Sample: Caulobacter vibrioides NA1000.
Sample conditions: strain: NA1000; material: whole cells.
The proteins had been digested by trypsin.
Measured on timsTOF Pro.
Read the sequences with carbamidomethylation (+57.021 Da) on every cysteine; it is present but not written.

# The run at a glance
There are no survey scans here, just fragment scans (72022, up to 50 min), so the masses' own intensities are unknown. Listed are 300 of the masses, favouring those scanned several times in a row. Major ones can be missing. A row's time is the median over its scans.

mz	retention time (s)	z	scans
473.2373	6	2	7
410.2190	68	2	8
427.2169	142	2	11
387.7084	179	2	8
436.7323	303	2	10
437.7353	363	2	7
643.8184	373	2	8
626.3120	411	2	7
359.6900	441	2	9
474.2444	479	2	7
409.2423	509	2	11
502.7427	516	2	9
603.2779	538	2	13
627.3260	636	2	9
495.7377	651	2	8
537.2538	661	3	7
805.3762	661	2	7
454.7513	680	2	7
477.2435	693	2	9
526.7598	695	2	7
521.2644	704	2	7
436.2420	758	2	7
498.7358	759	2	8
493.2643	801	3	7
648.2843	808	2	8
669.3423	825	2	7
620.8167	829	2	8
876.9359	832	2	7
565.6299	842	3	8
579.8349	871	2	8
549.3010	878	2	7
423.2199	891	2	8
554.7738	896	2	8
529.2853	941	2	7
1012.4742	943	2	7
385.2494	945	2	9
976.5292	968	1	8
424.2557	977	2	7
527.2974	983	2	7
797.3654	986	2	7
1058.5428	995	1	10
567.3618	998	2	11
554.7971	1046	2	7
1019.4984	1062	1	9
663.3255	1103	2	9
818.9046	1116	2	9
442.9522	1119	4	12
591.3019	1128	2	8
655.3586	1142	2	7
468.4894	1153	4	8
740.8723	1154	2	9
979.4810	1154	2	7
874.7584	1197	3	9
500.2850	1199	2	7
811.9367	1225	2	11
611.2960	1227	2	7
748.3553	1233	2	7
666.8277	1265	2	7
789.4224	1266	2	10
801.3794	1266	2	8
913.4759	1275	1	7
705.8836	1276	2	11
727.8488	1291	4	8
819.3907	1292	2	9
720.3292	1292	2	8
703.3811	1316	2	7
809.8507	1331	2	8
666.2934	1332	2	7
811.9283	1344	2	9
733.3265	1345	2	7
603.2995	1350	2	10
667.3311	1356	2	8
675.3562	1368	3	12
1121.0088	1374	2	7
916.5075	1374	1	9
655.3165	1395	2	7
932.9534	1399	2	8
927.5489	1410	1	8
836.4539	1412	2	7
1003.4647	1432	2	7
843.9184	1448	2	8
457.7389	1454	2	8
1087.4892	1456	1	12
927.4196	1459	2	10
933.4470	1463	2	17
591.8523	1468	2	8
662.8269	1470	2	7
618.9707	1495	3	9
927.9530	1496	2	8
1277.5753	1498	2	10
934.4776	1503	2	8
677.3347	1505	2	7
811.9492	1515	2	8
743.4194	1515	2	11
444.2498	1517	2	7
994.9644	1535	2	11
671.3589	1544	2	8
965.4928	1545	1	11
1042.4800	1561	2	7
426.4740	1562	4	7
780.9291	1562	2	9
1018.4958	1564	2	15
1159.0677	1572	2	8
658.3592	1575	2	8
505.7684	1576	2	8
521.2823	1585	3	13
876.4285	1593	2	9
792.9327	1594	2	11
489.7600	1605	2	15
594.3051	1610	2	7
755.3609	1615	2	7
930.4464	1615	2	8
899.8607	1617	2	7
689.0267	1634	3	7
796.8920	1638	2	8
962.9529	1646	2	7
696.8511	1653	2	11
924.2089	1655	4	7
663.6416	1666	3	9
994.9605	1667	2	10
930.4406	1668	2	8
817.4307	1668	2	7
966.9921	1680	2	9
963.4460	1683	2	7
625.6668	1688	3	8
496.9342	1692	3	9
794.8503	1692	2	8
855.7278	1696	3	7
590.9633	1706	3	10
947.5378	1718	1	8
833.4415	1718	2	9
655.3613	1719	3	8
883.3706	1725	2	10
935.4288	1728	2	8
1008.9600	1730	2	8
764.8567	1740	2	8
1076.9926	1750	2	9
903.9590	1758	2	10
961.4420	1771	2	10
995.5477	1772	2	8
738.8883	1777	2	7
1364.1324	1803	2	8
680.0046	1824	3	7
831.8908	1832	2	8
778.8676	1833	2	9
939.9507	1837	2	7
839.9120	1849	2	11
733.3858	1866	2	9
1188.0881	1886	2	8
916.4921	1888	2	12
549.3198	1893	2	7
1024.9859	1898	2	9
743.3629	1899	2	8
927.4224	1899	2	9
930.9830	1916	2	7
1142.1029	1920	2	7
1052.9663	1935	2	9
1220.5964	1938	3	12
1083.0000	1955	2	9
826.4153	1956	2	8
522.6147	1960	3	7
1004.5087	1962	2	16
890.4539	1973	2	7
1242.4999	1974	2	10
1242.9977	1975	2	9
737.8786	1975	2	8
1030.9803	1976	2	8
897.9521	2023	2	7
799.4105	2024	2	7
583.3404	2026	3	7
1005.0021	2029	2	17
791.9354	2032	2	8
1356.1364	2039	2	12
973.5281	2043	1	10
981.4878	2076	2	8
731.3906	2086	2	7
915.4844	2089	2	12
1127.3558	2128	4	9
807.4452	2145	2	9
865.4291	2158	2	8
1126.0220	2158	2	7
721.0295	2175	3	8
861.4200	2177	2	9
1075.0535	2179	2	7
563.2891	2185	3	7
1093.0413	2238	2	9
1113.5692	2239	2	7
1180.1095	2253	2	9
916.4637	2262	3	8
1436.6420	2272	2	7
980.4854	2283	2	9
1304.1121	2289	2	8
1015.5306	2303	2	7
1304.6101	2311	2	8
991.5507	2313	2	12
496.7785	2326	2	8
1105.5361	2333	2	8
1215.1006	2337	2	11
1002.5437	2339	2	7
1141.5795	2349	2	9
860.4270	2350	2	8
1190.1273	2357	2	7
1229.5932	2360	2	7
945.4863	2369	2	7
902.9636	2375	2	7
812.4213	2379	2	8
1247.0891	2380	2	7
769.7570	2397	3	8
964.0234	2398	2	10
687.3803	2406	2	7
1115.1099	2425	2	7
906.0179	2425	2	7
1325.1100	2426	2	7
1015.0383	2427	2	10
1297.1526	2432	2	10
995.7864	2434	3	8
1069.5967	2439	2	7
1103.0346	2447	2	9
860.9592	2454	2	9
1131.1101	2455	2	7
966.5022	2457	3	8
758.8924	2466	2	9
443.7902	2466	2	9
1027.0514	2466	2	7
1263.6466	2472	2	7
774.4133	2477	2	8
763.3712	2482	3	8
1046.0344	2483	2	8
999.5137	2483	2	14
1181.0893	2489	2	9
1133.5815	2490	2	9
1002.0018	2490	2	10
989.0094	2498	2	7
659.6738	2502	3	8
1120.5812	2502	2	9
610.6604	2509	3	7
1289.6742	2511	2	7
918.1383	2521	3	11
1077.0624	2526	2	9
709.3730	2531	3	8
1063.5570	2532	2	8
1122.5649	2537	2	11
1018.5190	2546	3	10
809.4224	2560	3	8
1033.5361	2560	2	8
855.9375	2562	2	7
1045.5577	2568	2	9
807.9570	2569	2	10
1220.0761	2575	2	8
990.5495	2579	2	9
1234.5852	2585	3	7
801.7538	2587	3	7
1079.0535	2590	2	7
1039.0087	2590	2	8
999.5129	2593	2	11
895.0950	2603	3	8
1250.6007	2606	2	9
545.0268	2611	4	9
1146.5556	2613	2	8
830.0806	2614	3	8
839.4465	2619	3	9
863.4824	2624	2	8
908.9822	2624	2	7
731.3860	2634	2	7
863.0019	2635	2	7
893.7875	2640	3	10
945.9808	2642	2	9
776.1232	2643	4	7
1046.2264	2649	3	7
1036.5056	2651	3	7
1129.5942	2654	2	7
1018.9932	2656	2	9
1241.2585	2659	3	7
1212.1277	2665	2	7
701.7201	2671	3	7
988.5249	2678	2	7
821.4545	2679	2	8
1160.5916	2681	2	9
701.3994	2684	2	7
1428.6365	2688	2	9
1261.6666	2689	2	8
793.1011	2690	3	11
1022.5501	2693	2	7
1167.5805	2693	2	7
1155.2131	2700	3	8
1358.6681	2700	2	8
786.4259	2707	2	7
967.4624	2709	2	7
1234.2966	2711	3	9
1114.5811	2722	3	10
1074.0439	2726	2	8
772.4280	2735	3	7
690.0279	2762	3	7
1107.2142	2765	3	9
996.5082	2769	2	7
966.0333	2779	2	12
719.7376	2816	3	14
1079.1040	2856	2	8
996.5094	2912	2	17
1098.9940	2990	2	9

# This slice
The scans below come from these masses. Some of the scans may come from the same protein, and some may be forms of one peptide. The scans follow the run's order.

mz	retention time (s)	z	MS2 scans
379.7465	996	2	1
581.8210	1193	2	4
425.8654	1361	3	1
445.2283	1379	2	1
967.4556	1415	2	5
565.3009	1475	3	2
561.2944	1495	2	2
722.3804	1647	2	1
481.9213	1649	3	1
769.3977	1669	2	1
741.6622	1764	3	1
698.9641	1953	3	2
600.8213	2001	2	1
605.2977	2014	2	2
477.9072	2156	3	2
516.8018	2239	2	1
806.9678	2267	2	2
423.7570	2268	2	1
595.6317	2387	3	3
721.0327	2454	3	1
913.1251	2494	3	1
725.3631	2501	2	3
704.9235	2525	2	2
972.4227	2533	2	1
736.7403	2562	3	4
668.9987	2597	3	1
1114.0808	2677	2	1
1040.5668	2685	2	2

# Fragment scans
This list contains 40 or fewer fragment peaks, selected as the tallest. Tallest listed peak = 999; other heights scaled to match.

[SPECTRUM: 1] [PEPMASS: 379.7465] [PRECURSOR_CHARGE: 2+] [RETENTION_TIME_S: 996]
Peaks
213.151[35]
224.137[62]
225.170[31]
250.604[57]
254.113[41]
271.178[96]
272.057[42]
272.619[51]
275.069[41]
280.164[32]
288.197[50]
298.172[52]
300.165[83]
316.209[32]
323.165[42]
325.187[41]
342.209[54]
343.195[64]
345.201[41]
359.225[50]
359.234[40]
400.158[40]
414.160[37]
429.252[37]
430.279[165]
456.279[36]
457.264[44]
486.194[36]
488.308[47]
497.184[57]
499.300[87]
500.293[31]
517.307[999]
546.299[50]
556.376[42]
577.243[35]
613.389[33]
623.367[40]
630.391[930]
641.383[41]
Fragment assignments:
288.197 y2 +LR
359.234 y3 +A
430.279 y4 +A
517.307 y5 +S
630.391 y6 +L
271.178 y2-17
342.209 y3-17
499.300 y5-18
343.195 internal LSAA
Peptide call: KLSAALR
Match confidence: 0.99
Other possibilities: none in contention

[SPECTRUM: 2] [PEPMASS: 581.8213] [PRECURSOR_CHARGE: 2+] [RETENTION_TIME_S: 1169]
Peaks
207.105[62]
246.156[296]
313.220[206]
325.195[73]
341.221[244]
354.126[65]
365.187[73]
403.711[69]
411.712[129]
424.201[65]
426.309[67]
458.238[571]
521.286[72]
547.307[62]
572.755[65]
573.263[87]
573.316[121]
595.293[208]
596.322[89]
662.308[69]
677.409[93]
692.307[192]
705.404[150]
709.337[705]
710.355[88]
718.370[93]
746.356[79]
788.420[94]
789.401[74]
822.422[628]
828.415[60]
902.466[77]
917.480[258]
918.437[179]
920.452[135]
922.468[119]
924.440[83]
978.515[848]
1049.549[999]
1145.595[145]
Fragment assignments:
246.156 y2 +AR
458.238 y4 +PD
595.293 y5 +H
709.337 y6 +N
822.422 y7 +I
411.712 y7(2+)
978.515 y9 +GV
1049.549 y10 +A
341.221 b4
705.404 b7 +INH
917.480 b9 +PD
692.307 y6-17
677.409 a7
Peptide call: IAGVINHPDAR
Match confidence: 0.99
Other possibilities: none in contention

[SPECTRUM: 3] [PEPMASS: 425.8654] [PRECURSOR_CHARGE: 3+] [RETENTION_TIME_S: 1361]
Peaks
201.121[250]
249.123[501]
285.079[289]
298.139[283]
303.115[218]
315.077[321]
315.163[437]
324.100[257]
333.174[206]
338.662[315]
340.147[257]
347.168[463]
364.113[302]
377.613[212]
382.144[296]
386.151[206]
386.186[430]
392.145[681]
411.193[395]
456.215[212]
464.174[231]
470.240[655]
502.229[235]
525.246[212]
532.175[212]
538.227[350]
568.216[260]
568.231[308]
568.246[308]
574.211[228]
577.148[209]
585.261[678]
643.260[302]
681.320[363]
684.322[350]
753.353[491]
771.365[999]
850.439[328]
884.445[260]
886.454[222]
Fragment assignments:
333.174 y3 +EGK
470.240 y4 +H
585.261 y5 +D
684.322 y6 +V
771.365 y7 +S
386.186 y7(2+)
884.445 y8 +L
392.145 b3 +FED
315.163 y3-18
568.231 y5-17
753.353 y7-18
249.123 a2
201.121 internal LS
Peptide call: FEDLSVDHEGK
Match confidence: 0.99
Other possibilities: none in contention

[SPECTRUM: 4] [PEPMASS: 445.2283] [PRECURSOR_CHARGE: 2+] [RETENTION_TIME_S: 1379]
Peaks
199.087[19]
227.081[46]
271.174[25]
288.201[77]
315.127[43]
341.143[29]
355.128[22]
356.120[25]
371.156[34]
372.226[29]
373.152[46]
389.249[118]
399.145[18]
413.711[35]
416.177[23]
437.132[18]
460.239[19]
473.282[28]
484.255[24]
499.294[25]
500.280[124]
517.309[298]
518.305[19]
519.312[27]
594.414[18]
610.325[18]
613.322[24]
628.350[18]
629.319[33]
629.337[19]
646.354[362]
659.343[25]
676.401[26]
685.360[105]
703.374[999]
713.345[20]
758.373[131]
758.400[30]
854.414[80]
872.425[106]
Fragment assignments:
288.201 y2 +LR
389.249 y3 +T
517.309 y4 +Q
646.354 y5 +E
703.374 y6 +G
373.152 b3 +WGE
271.174 y2-17
372.226 y3-17
499.294 y4-18
500.280 y4-17
628.350 y5-18
629.319 y5-17
685.360 y6-18
315.127 internal GEQ
416.177 internal GEQT
Peptide call: WGEQTLR
Match confidence: 0.99
Other possibilities: none in contention

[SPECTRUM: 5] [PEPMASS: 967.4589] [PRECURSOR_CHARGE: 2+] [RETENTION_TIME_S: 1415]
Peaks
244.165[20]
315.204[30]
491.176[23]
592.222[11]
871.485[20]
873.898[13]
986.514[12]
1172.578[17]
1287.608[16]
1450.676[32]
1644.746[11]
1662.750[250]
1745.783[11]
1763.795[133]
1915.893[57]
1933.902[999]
Fragment assignments:
244.165 y2 +PK
315.204 y3 +A
871.485 y8
986.514 y9 +D
1172.578 y11 +AD
1287.608 y12 +D
1450.676 y13 +Y
1662.750 y15 +PD
1763.795 y16 +T
1644.746 y15-18
1745.783 y16-18
1933.902 p
491.176 internal PDYD
Peptide call: AVTPDYDADDEKEAVAPK
Match confidence: 0.99
Other possibilities: none in contention

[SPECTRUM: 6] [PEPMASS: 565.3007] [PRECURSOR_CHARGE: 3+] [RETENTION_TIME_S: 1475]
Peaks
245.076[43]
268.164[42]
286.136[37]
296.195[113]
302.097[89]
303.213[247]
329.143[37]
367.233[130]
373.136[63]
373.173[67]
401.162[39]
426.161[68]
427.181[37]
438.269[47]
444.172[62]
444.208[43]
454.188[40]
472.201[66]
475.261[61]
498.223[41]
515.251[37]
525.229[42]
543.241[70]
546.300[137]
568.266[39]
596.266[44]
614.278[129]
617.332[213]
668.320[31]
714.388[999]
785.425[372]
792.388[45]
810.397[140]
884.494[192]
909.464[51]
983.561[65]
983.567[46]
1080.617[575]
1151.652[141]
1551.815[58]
Fragment assignments:
303.213 y2 +KR
475.261 y4 +GD
546.300 y5 +A
617.332 y6 +A
714.388 y7 +P
785.425 y8 +A
884.494 y9 +V
983.561 y10 +V
1080.617 y11 +P
1151.652 y12 +A
1551.815 y16
329.143 b4
444.172 b5 +D
543.241 b6 +V
614.278 b7 +A
810.397 b9 +PV
909.464 b10 +V
426.161 b5-18
525.229 b6-18
596.266 b7-18
792.388 b9-18
245.076 internal ED
268.164 internal VAP
296.195 internal PVV
302.097 internal GED
367.233 internal VAPV
373.136 internal AGED
Peptide call: AAGEDVAPVVAPAAGDKR
Match confidence: 0.99
Other possibilities: none in contention

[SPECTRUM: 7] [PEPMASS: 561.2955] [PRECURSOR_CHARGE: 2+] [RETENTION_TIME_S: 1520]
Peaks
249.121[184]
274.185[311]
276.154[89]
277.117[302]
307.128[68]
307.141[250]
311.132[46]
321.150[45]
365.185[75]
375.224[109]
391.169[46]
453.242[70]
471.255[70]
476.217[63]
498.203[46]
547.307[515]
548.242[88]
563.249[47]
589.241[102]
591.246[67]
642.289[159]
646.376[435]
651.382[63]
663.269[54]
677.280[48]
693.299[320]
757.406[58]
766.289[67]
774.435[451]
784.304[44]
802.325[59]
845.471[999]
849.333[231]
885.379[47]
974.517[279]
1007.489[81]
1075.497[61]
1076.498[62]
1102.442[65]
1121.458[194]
Fragment assignments:
276.154 y2 +EK
375.224 y3 +V
547.307 y5 +TA
646.376 y6 +V
774.435 y7 +Q
845.471 y8 +A
974.517 y9 +E
277.117 b2 +FE
476.217 b4 +AQ
757.406 y7-17
249.121 a2
Peptide call: FEAQVTAVEK
Match confidence: 0.99
Other possibilities: none in contention

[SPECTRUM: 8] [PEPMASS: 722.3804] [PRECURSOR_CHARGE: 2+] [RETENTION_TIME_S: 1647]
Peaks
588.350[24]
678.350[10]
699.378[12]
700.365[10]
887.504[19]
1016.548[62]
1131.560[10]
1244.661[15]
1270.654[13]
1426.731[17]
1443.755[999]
Fragment assignments:
588.350 y5
887.504 y8 +AVE
1016.548 y9 +E
1131.560 y10 +D
1244.661 y11 +I
699.378 y6-18
700.365 y6-17
678.350 y12-17(2+)
1443.755 p
Peptide call: AQIDEAVEGSLRR
Match confidence: 0.90
Other possibilities: none in contention

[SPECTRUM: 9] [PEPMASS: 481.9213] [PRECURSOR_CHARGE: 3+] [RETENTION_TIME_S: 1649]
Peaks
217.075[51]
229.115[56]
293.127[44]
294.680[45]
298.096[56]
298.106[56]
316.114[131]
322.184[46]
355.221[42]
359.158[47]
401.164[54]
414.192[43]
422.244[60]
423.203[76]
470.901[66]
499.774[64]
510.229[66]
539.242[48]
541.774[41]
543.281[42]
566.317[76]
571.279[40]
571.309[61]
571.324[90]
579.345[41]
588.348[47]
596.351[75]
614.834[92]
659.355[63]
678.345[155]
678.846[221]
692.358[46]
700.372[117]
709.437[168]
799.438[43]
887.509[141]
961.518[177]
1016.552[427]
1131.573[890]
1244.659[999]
The same neutral mass as scan 8, in a different charge state and at about the same time. Shared peaks include that scan's y5, y8, y9, y10 and y11.
Fragment assignments:
588.348 y5
294.680 y5(2+)
887.509 y8 +AVE
1016.552 y9 +E
1131.573 y10 +D
1244.659 y11 +I
571.324 y5-17
700.372 y6-17
799.438 y7-17
499.774 y9-18(2+)
678.345 y12-17(2+)
539.242 b5-18
678.846 y12-17(2+) iso1
Peptide call: AQIDEAVEGSLRR
Match confidence: 0.90
Other possibilities: none in contention
Further peaks fit a co-eluting peptide: EADGLDHLGAAIHK (3+, m/z 482.91): b3 316.114, y6 596.351, y7 709.437, y9 961.518

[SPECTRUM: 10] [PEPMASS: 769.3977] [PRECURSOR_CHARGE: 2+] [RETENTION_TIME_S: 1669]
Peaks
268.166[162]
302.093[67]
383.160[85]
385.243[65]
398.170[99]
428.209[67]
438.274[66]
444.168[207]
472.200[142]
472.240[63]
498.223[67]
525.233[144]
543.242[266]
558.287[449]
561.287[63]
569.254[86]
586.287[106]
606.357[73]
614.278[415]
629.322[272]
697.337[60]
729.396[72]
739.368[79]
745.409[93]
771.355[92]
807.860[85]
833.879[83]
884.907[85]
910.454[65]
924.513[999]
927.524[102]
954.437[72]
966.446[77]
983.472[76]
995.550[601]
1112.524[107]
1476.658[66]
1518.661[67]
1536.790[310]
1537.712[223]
Against scan 6, this peptide measures about 156.10 Da lighter. Shared peaks include scan 6's b5, b6 and b7. Shifted by that mass: that scan's y7 to 558.287 (y6 here), y8 to 629.322 (y7 here), y11 to 924.513 (y10 here), y12 to 995.550 (y11 here).
Fragment assignments:
558.287 y6
629.322 y7 +A
924.513 y10 +PVV
995.550 y11 +A
444.168 b5
543.242 b6 +V
614.278 b7 +A
525.233 b6-18
268.166 internal VAP
Peptide call: AAGEDVAPVVAPAAGDK
Match confidence: 0.90
Other possibilities: none in contention

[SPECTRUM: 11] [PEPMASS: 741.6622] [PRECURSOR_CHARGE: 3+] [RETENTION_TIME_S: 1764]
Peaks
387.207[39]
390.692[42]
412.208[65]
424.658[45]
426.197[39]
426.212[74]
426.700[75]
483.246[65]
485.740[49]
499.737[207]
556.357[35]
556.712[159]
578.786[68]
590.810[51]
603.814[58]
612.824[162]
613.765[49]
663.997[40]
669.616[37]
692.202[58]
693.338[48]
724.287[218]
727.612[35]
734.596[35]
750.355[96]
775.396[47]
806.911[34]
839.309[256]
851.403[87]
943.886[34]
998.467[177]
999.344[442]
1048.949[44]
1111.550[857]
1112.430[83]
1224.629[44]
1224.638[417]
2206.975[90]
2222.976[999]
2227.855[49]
Fragment assignments:
724.287 y6
839.309 y7 +D
999.344 y8 +C
1112.430 y9 +I
556.712 y9(2+)
390.692 b8(2+)
851.403 b9 +A
426.197 b9(2+)
998.467 b10 +F
499.737 b10(2+)
1111.550 b11 +L
1224.638 b12 +I
612.824 b12(2+)
750.355 b14(2+) +CD
603.814 b12-18(2+)
2222.976 p
387.207 internal LIC
Peptide call: KEADGHAAAFLICDCCGATR
Match confidence: 0.90
Other possibilities: none in contention

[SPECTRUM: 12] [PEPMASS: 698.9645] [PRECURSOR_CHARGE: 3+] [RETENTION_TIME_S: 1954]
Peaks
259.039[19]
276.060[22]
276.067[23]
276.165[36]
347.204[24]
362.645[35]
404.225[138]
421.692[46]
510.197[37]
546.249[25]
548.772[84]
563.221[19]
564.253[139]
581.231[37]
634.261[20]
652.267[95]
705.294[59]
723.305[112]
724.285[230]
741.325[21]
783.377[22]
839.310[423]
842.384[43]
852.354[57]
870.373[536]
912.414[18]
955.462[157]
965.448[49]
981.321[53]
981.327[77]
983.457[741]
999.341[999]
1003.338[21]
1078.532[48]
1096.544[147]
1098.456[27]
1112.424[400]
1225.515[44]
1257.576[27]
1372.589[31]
Compared with scan 11, this peptide measures about 128.09 Da lighter. Recurring here: scan 11's y6, y7, y8 and y9. Moved by the same mass, divided by the ion's charge: scan 11's b9 to 723.305 (b8 here), b10 to 870.373 (b9 here), b11 to 983.457 (b10 here), b12 to 1096.544 (b11 here), b12(2+) to 548.772 (b11(2+) here).
Fragment assignments:
276.165 y2 +TR
347.204 y3 +A
404.225 y4 +G
564.253 y5 +C
724.285 y6 +C
362.645 y6(2+)
839.310 y7 +D
999.341 y8 +C
1112.424 y9 +I
1225.515 y10 +L
1372.589 y11 +F
510.197 b5
581.231 b6 +A
652.267 b7 +A
723.305 b8 +A
870.373 b9 +F
983.457 b10 +L
1096.544 b11 +I
548.772 b11(2+)
546.249 y5-18
981.327 y8-18
563.221 b6-18
634.261 b7-18
705.294 b8-18
852.354 b9-18
965.448 b10-18
1078.532 b11-18
842.384 a9
955.462 a10
Peptide call: EADGHAAAFLICDCCGATR
Match confidence: 0.99
Other possibilities: none in contention

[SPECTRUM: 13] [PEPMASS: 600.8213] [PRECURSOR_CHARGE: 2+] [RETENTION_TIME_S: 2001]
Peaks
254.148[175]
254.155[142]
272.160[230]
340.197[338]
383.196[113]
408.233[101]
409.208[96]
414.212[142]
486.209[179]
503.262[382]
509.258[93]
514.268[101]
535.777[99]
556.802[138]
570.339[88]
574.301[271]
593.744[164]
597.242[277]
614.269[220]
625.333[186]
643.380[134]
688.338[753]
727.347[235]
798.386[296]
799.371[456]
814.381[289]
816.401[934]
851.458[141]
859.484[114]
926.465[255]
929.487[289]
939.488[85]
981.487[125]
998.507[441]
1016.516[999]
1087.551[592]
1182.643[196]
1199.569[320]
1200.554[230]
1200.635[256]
Fragment assignments:
340.197 y3 +HLA
503.262 y4 +Y
574.301 y5 +A
688.338 y6 +N
816.401 y7 +Q
929.487 y8 +I
1016.516 y9 +S
1087.551 y10 +A
272.160 b3 +IAS
998.507 b9
799.371 y7-17
254.148 b3-18
981.487 b9-17
1200.635 p
414.212 internal YHL
486.209 internal NAYH
Peptide call: IASIQNAYHLA
Match confidence: 0.99
Other possibilities: none in contention

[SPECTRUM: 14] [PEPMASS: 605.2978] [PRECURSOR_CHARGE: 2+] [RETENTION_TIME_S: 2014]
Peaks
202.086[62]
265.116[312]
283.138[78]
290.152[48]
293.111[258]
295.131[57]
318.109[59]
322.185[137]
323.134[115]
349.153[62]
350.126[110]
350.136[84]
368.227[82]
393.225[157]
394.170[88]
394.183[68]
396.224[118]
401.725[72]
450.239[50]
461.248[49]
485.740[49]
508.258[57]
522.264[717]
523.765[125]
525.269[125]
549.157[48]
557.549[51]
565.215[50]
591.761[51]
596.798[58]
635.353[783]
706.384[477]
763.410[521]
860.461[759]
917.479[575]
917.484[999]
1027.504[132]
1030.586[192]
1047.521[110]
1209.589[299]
Fragment assignments:
322.185 y2 +FR
393.225 y3 +A
522.264 y4 +E
635.353 y5 +I
706.384 y6 +A
763.410 y7 +G
860.461 y8 +P
917.484 y9 +G
523.765 y10(2+) +E
293.111 b2 +YE
350.136 b3 +G
450.239 y9-18(2+)
265.116 a2
1209.589 p
283.138 internal GPGA
Peptide call: YEGPGAIEAFR
Match confidence: 0.50
Other possibilities: YEGPGALEAFR (0.50)
The sequence fits with Ile and with Leu.

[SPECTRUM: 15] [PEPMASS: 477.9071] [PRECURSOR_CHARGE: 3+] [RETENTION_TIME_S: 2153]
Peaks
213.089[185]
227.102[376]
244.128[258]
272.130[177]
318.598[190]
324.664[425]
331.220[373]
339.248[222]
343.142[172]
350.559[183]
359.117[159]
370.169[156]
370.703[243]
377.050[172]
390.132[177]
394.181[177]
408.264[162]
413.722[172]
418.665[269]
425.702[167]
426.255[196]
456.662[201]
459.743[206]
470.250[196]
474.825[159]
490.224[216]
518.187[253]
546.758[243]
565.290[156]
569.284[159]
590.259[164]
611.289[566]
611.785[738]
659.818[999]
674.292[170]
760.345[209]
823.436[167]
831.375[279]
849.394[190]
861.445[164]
Fragment assignments:
331.220 y2 +RR
324.664 y5(2+) +AMD
490.224 y8(2+) +MAE
546.758 y9(2+) +L
611.289 y10(2+) +E
659.818 y11(2+) +P
760.345 y6-17
831.375 y7-17
Peptide call: LPELMAEAMDRR
Match confidence: 0.99
Other possibilities: none in contention

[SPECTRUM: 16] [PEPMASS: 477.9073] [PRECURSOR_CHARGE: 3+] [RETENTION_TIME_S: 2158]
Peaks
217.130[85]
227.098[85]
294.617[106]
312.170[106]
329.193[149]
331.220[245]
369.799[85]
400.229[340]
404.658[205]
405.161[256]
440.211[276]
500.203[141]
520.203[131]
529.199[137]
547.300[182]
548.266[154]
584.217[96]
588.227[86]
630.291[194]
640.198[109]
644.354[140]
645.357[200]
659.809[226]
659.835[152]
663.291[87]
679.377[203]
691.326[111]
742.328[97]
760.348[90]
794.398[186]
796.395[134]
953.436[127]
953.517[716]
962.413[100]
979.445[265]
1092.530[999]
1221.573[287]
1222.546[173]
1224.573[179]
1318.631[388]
Fragment assignments:
331.220 y2 +RR
979.445 y8
1092.530 y9 +L
1221.573 y10 +E
1318.631 y11 +P
440.211 y11(3+)
760.348 y6-17
962.413 y8-17
Peptide call: LPELMAEAMDRR
Match confidence: 0.90
Other possibilities: none in contention

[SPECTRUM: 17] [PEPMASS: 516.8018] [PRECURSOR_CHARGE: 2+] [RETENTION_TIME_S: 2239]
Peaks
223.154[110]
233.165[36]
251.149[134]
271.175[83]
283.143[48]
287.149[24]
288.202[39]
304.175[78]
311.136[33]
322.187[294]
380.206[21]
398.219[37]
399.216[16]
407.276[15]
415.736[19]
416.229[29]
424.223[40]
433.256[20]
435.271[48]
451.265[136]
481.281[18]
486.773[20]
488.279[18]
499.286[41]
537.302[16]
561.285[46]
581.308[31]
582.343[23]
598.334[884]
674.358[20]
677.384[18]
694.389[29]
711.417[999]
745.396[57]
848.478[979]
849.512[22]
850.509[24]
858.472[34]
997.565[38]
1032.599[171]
Fragment assignments:
288.202 y2 +LR
451.265 y3 +Y
598.334 y4 +F
711.417 y5 +L
848.478 y6 +H
481.281 y7(2+) +L
322.187 b3 +ALH
435.271 b4 +L
582.343 b5 +F
745.396 b6 +Y
858.472 b7 +L
271.175 y2-17
433.256 y3-18
581.308 y4-17
694.389 y5-17
416.229 y6-17(2+)
304.175 b3-18
407.276 a4
1032.599 p
223.154 internal LH-28
251.149 internal LH
283.143 internal FY-28
311.136 internal FY
398.219 internal HLF
424.223 internal LFY
537.302 internal LFYL
Peptide call: ALHLFYLR
Match confidence: 0.99
Other possibilities: none in contention

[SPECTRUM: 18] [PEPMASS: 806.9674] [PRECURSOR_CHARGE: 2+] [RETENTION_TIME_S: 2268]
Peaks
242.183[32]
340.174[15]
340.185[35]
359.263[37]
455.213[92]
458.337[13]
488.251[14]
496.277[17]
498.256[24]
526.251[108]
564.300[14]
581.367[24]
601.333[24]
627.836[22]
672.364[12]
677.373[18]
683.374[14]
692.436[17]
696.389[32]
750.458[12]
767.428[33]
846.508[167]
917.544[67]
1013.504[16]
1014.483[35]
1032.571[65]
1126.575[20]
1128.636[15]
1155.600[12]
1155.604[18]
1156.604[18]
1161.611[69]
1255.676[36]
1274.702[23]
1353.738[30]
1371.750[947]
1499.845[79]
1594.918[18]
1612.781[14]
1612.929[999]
Fragment assignments:
359.263 y3 +LVK
458.337 y4 +V
692.436 y6 +SF
846.508 y8 +PG
917.544 y9 +A
1032.571 y10 +D
1161.611 y11 +E
1274.702 y12 +L
1371.750 y13 +P
1499.845 y14 +K
242.183 b2 +LK
581.367 b5 +PLE
696.389 b6 +D
767.428 b7 +A
1155.604 b11
627.836 b12(2+) +V
1353.738 y13-18
677.373 y13-18(2+)
1612.929 p
340.185 internal PLE
455.213 internal PLED
488.251 internal PGSFV
526.251 internal PLEDA
601.333 internal PGSFVL
1156.604 b11 iso1
Peptide call: LKPLEDAPGSFVLVK
Match confidence: 0.99
Other possibilities: none in contention

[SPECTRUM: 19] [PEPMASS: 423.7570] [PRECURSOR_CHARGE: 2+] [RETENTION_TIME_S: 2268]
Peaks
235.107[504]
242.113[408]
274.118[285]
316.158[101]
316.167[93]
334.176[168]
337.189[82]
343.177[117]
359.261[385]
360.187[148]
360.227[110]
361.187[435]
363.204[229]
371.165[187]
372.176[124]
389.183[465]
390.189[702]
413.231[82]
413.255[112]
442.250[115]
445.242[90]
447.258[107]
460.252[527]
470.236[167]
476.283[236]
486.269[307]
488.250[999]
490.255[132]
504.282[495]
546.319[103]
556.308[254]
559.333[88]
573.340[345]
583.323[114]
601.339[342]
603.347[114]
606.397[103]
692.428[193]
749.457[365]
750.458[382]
Relative to scan 18, the neutral mass is about 766.42 Da lighter. Recurring here: scan 18's y3 and y6. Shifted by that mass: scan 18's b11 to 389.183 (b4 here).
Fragment assignments:
359.261 y3 +LVK
692.428 y6 +SFV
749.457 y7 +G
242.113 b3 +PGS
389.183 b4 +F
488.250 b5 +V
601.339 b6 +L
371.165 b4-18
470.236 b5-18
583.323 b6-18
361.187 a4
460.252 a5
573.340 a6
316.167 internal SFV-18
334.176 internal SFV
360.227 internal FVL
447.258 internal SFVL
Peptide call: PGSFVLVK
Match confidence: 0.99
Other possibilities: none in contention

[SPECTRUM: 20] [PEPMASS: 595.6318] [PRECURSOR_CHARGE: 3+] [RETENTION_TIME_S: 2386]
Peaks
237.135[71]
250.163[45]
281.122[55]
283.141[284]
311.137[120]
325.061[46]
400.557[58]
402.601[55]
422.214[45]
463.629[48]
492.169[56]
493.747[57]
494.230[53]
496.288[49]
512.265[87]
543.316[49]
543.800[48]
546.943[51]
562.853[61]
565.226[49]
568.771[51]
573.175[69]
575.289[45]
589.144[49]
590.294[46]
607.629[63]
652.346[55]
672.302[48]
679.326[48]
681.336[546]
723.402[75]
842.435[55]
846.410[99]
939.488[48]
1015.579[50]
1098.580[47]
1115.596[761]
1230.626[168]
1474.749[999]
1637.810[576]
Fragment assignments:
846.410 y7
1115.596 y9 +LR
1230.626 y10 +D
681.336 y11(2+) +M
1474.749 y12 +I
1637.810 y13 +Y
311.137 b2 +FY
1098.580 y9-17
283.141 a2
496.288 internal LRPE
672.302 internal PENSMI
Peptide call: FYIMDLRPENSMIR
Match confidence: 0.90
Other possibilities: none in contention

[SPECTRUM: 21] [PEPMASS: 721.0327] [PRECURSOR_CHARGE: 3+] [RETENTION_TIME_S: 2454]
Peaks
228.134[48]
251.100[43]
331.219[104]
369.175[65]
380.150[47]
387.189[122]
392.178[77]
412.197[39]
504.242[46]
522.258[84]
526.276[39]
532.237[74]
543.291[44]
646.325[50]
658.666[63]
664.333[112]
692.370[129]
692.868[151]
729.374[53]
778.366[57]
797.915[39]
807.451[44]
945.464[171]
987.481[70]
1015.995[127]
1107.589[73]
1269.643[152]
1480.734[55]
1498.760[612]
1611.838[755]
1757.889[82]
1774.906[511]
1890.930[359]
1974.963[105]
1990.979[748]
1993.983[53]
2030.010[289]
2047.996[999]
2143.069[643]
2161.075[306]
Fragment assignments:
331.219 y2 +RR
543.291 y4 +PD
729.374 y5 +W
1107.589 y8 +QLH
692.370 y10(2+) +LY
1498.760 y11 +D
1611.838 y12 +L
1774.906 y13 +Y
945.464 y14(2+) +D
1990.979 y15 +T
664.333 y15(3+)
2047.996 y16 +G
387.189 b4
778.366 b7 +YLD
526.276 y4-17
1480.734 y11-18
797.915 y12-17(2+)
1757.889 y13-17
987.481 y15-17(2+)
2030.010 y16-18
1015.995 y16-17(2+)
369.175 b4-18
532.237 b5-18
2161.075 p
692.868 y10(2+) iso1
Peptide call: LGTDYLDLYQLHWPDRR
Match confidence: 0.99
Other possibilities: none in contention

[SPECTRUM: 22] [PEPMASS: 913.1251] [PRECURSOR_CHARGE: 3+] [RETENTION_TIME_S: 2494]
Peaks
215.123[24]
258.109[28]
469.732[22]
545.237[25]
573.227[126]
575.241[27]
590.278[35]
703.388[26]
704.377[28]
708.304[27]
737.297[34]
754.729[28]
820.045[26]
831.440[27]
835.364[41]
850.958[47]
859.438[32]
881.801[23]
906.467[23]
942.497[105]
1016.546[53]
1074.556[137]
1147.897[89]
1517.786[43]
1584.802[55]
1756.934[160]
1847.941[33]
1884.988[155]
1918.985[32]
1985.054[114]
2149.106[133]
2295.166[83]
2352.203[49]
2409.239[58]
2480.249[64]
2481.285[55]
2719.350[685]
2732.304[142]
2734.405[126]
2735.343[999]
Fragment assignments:
1756.934 y15
1985.054 y17 +VE
1074.556 y18(2+) +Y
2295.166 y19 +F
2352.203 y20 +G
2409.239 y21 +G
2480.249 y22 +A
258.109 b2 +QE
573.227 b6-17
835.364 b8-17
Peptide call: QEAGGFYVEPTIFDQVRPDQTLAR
Match confidence: 0.90
Other possibilities: none in contention

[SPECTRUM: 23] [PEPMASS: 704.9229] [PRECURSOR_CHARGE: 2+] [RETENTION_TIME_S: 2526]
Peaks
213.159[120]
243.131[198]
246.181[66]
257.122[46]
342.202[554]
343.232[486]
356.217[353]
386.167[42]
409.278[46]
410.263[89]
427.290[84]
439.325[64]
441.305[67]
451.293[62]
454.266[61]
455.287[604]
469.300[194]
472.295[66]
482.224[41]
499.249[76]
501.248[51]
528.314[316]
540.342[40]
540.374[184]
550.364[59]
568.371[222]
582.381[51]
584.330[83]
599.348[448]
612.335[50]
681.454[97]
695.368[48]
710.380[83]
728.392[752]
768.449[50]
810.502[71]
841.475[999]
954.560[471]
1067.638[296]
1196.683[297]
Fragment assignments:
246.181 y2 +VK
343.232 y3 +P
528.314 y5 +GQ
599.348 y6 +A
728.392 y7 +E
841.475 y8 +L
954.560 y9 +L
1067.638 y10 +L
1196.683 y11 +E
213.159 b2 +VL
342.202 b3 +E
455.287 b4 +L
568.371 b5 +L
681.454 b6 +L
810.502 b7 +E
454.266 y4-17
710.380 y7-18
550.364 b5-18
427.290 a4
540.374 a5
257.122 internal AGQ
356.217 internal LEL
386.167 internal EAGQ
469.300 internal LELL
Peptide call: VLELLLEAGQPVK
Match confidence: 0.99
Other possibilities: none in contention

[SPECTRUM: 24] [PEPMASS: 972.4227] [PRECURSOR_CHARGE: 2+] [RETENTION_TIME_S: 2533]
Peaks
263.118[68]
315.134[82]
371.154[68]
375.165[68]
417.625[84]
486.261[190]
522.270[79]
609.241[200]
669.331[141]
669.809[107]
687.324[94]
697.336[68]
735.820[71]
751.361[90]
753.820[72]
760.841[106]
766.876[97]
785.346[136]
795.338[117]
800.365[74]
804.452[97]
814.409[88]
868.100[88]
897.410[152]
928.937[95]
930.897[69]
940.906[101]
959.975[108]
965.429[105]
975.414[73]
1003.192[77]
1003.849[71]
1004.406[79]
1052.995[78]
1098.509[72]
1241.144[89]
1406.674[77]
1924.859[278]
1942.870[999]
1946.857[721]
Fragment assignments:
669.331 y5
800.365 y6 +M
897.410 y7 +P
1098.509 y9 +SN
735.820 y12(2+) +DWA
669.809 y11-17(2+)
Peptide call: FNDPDWASNPMFDLM[Oxidation]K
Match confidence: 0.85
Other possibilities: FNDPDWASNPM[Oxidation]FDLMK (0.05)
These differ only in where the modification sits.

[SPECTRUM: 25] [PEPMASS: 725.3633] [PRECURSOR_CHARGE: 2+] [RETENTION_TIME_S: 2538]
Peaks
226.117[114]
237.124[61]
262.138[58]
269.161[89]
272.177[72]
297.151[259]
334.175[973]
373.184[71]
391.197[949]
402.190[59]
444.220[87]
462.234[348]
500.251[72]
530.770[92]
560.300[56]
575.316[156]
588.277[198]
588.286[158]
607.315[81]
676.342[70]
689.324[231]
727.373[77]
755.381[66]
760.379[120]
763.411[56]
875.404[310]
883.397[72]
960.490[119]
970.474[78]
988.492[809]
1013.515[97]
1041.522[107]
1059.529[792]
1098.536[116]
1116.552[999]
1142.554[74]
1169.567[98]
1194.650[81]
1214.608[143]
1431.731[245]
Fragment assignments:
237.124 y2 +AF
334.175 y3 +P
391.197 y4 +G
462.234 y5 +A
575.316 y6 +I
588.277 b5
689.324 b6 +T
875.404 b7 +W
988.492 b8 +I
1059.529 b9 +A
1116.552 b10 +G
607.315 b11(2+) +P
373.184 y4-18
970.474 b8-18
1041.522 b9-18
1098.536 b10-18
960.490 a8
226.117 internal AGP
Peptide call: KGCLETWIAGPAF
Match confidence: 0.99
Other possibilities: none in contention

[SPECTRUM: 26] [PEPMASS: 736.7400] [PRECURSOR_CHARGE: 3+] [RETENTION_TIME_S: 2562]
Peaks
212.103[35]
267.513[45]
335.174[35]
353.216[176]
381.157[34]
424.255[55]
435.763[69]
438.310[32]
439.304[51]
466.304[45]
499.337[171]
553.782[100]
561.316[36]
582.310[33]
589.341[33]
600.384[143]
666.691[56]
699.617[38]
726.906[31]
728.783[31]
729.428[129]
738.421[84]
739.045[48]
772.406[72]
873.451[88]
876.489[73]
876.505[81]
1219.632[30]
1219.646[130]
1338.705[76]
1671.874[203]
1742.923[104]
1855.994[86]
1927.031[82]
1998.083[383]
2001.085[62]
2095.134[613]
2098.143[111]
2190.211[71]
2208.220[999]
Fragment assignments:
499.337 y4
600.384 y5 +T
729.428 y6 +E
876.489 y7 +F
1338.705 y11
1671.874 y14 +PHV
1742.923 y15 +A
1855.994 y16 +I
1927.031 y17 +A
1998.083 y18 +A
2095.134 y19 +P
353.216 b4
466.304 b5 +I
435.763 b9(2+)
1219.646 b12 +FSD
438.310 a5
2208.220 p
424.255 internal PAAIA
Peptide call: LPAAIAPHVFSDIFETPVRK
Match confidence: 0.99
Other possibilities: none in contention

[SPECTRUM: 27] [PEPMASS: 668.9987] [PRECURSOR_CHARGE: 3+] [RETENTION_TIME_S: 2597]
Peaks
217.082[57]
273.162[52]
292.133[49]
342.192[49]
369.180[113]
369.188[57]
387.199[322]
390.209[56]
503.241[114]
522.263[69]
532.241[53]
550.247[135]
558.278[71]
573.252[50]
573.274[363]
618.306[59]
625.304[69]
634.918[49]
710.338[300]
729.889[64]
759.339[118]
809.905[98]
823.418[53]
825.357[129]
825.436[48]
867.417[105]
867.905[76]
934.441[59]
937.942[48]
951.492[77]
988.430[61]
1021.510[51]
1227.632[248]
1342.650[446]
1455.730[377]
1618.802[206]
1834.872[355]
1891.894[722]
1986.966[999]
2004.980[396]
Compared with scan 21, the neutral mass is about 156.10 Da lighter. Shifted by that mass: scan 21's y4 to 387.199 (y3 here), y5 to 573.274 (y4 here), y8 to 951.492 (y7 here), y11 to 1342.650 (y10 here), y12 to 1455.730 (y11 here).
Fragment assignments:
387.199 y3 +PDR
573.274 y4 +W
710.338 y5 +H
823.418 y6 +L
951.492 y7 +Q
1227.632 y9 +LY
1342.650 y10 +D
1455.730 y11 +L
867.417 y13(2+) +DY
1834.872 y14 +T
1891.894 y15 +G
550.247 b5
1618.802 b13
809.905 b13(2+)
369.188 y3-18
934.441 y7-17
937.942 y15-17(2+)
369.180 b4-18
532.241 b5-18
2004.980 p
217.082 internal TD
Peptide call: LGTDYLDLYQLHWPDR
Match confidence: 0.99
Other possibilities: none in contention

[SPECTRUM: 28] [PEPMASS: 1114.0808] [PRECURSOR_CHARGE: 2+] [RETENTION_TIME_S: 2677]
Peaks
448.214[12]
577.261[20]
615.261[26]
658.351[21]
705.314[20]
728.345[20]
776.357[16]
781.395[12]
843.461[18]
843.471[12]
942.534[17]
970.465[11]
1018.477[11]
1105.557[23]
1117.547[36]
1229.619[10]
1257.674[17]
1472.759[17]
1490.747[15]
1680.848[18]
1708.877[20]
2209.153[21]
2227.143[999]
Fragment assignments:
448.214 y4
658.351 y6 +PI
843.471 y8 +GK
942.534 y9 +V
1257.674 y12 +SLD
615.261 b6
728.345 b7 +L
970.465 b9 +LE
1105.557 p-17(2+)
2227.143 p
Peptide call: DADELALLESLDVGKPISDAR
Match confidence: 0.90
Other possibilities: none in contention

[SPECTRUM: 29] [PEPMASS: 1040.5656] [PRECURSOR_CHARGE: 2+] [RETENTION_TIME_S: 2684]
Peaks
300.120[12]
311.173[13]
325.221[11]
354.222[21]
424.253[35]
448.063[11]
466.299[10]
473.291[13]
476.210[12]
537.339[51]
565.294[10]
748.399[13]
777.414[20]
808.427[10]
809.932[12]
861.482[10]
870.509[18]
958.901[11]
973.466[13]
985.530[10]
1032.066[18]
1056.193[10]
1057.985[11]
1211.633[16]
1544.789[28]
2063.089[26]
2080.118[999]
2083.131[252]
Fragment assignments:
748.399 y6
861.482 y7 +I
466.299 b5
537.339 b6 +A
870.509 b9 +PHV
2080.118 p
Peptide call: LPAAIAPHVFSDIFETPVR
Match confidence: 0.90
Other possibilities: none in contention

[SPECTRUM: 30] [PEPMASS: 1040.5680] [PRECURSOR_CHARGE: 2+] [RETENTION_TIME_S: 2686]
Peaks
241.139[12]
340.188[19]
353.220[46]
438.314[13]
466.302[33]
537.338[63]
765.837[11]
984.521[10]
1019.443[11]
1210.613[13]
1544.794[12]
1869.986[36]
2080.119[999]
Compared with scan 26, the neutral mass is about 128.08 Da lighter. Recurring here: scan 26's b4 and b5. Shifted by that mass: scan 26's y11 to 1210.613 (y10 here), y18 to 1869.986 (y17 here).
Fragment assignments:
1210.613 y10
1869.986 y17
353.220 b4
466.302 b5 +I
537.338 b6 +A
2080.119 p
Peptide call: LPAAIAPHVFSDIFETPVR
Match confidence: 0.90
Other possibilities: none in contention

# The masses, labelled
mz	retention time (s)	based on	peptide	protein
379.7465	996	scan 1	KLSAALR	DNA recombination protein RmuC homolog (A0A0H3C465)
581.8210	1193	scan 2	IAGVINHPDAR	Poly(3-hydroxyalkanoate) polymerase (A0A0H3C9D4)
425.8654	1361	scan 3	FEDLSVDHEGK	DNA recombination protein RmuC homolog (A0A0H3C465)
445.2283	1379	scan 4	WGEQTLR	DNA recombination protein RmuC homolog (A0A0H3C465)
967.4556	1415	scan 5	AVTPDYDADDEKEAVAPK	TIGR02300 family protein (A0A0H3CDT2)
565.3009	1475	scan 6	AAGEDVAPVVAPAAGDKR	Poly(3-hydroxyalkanoate) polymerase (A0A0H3C9D4)
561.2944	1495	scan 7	FEAQVTAVEK	DNA recombination protein RmuC homolog (A0A0H3C465)
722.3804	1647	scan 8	AQIDEAVEGSLRR	Tas protein (A0A0H3CEA3)
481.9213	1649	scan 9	AQIDEAVEGSLRR	Tas protein (A0A0H3CEA3)
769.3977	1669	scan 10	AAGEDVAPVVAPAAGDK	Poly(3-hydroxyalkanoate) polymerase (A0A0H3C9D4)
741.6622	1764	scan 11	KEADGHAAAFLICDCCGATR	Zinc uptake regulation protein (A0A0H3C4D3)
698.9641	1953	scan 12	EADGHAAAFLICDCCGATR	Zinc uptake regulation protein (A0A0H3C4D3)
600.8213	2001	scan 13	IASIQNAYHLA	Tas protein (A0A0H3CEA3)
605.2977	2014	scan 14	YEGPGAIEAFR (I or L uncertain)	Tas protein (A0A0H3CEA3)
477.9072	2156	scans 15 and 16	LPELMAEAMDRR	DNA recombination protein RmuC homolog (A0A0H3C465)
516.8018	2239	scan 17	ALHLFYLR	Poly(3-hydroxyalkanoate) polymerase (A0A0H3C9D4)
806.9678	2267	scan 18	LKPLEDAPGSFVLVK	Poly(3-hydroxyalkanoate) polymerase (A0A0H3C9D4)
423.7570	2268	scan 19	PGSFVLVK	Poly(3-hydroxyalkanoate) polymerase (A0A0H3C9D4)
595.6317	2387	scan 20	FYIMDLRPENSMIR	Poly(3-hydroxyalkanoate) polymerase (A0A0H3C9D4)
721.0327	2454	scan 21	LGTDYLDLYQLHWPDRR	Tas protein (A0A0H3CEA3)
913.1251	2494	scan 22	QEAGGFYVEPTIFDQVRPDQTLAR	NADP+-dependent gamma-glutamyl-gamma-aminobutyraldehyde dehydrogenase (A0A0H3CB65)
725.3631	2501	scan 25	KGCLETWIAGPAF	Glucokinase (A0A0H3CAT2)
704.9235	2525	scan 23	VLELLLEAGQPVK	Zinc uptake regulation protein (A0A0H3C4D3)
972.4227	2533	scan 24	FNDPDWASNPMFDLM[Oxidation]K (site uncertain)	Poly(3-hydroxyalkanoate) polymerase (A0A0H3C9D4)
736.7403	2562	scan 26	LPAAIAPHVFSDIFETPVRK	Glucokinase (A0A0H3CAT2)
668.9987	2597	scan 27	LGTDYLDLYQLHWPDR	Tas protein (A0A0H3CEA3)
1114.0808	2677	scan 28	DADELALLESLDVGKPISDAR	NADP+-dependent gamma-glutamyl-gamma-aminobutyraldehyde dehydrogenase (A0A0H3CB65)
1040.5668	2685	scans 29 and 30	LPAAIAPHVFSDIFETPVR	Glucokinase (A0A0H3CAT2)

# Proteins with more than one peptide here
- Scans 1, 3, 4, 7, 15 and 16: 5 peptides of DNA recombination protein RmuC homolog (CCNA_00272, A0A0H3C465). These scans cover residues 115-124, 153-159, 168-174, 291-302 and 384-394 of its 429 residues.
- Scans 2, 6, 10, 17, 18, 19, 20 and 24: 8 peptides of Poly(3-hydroxyalkanoate) polymerase (CCNA_01444, A0A0H3C9D4). These scans cover residues 166-199, 337-350, 518-525, 591-601 and 655-669 of its 672 residues.
- Scans 8, 9, 13, 14, 21 and 27: 5 peptides of Tas protein (CCNA_03777, A0A0H3CEA3). These scans cover residues 113-142, 205-215 and 269-279 of its 350 residues.
- Scans 11, 12 and 23: 3 peptides of Zinc uptake regulation protein (CCNA_00362, A0A0H3C4D3). These scans cover residues 46-58 and 105-124 of its 161 residues.
- Scans 22 and 28: 2 peptides of NADP+-dependent gamma-glutamyl-gamma-aminobutyraldehyde dehydrogenase (CCNA_03243, A0A0H3CB65). These scans cover residues 98-118 and 377-400 of its 499 residues.
- Scans 25, 26, 29 and 30: 3 peptides of Glucokinase (CCNA_02549, A0A0H3CAT2). These scans cover residues 179-191 and 257-276 of its 296 residues.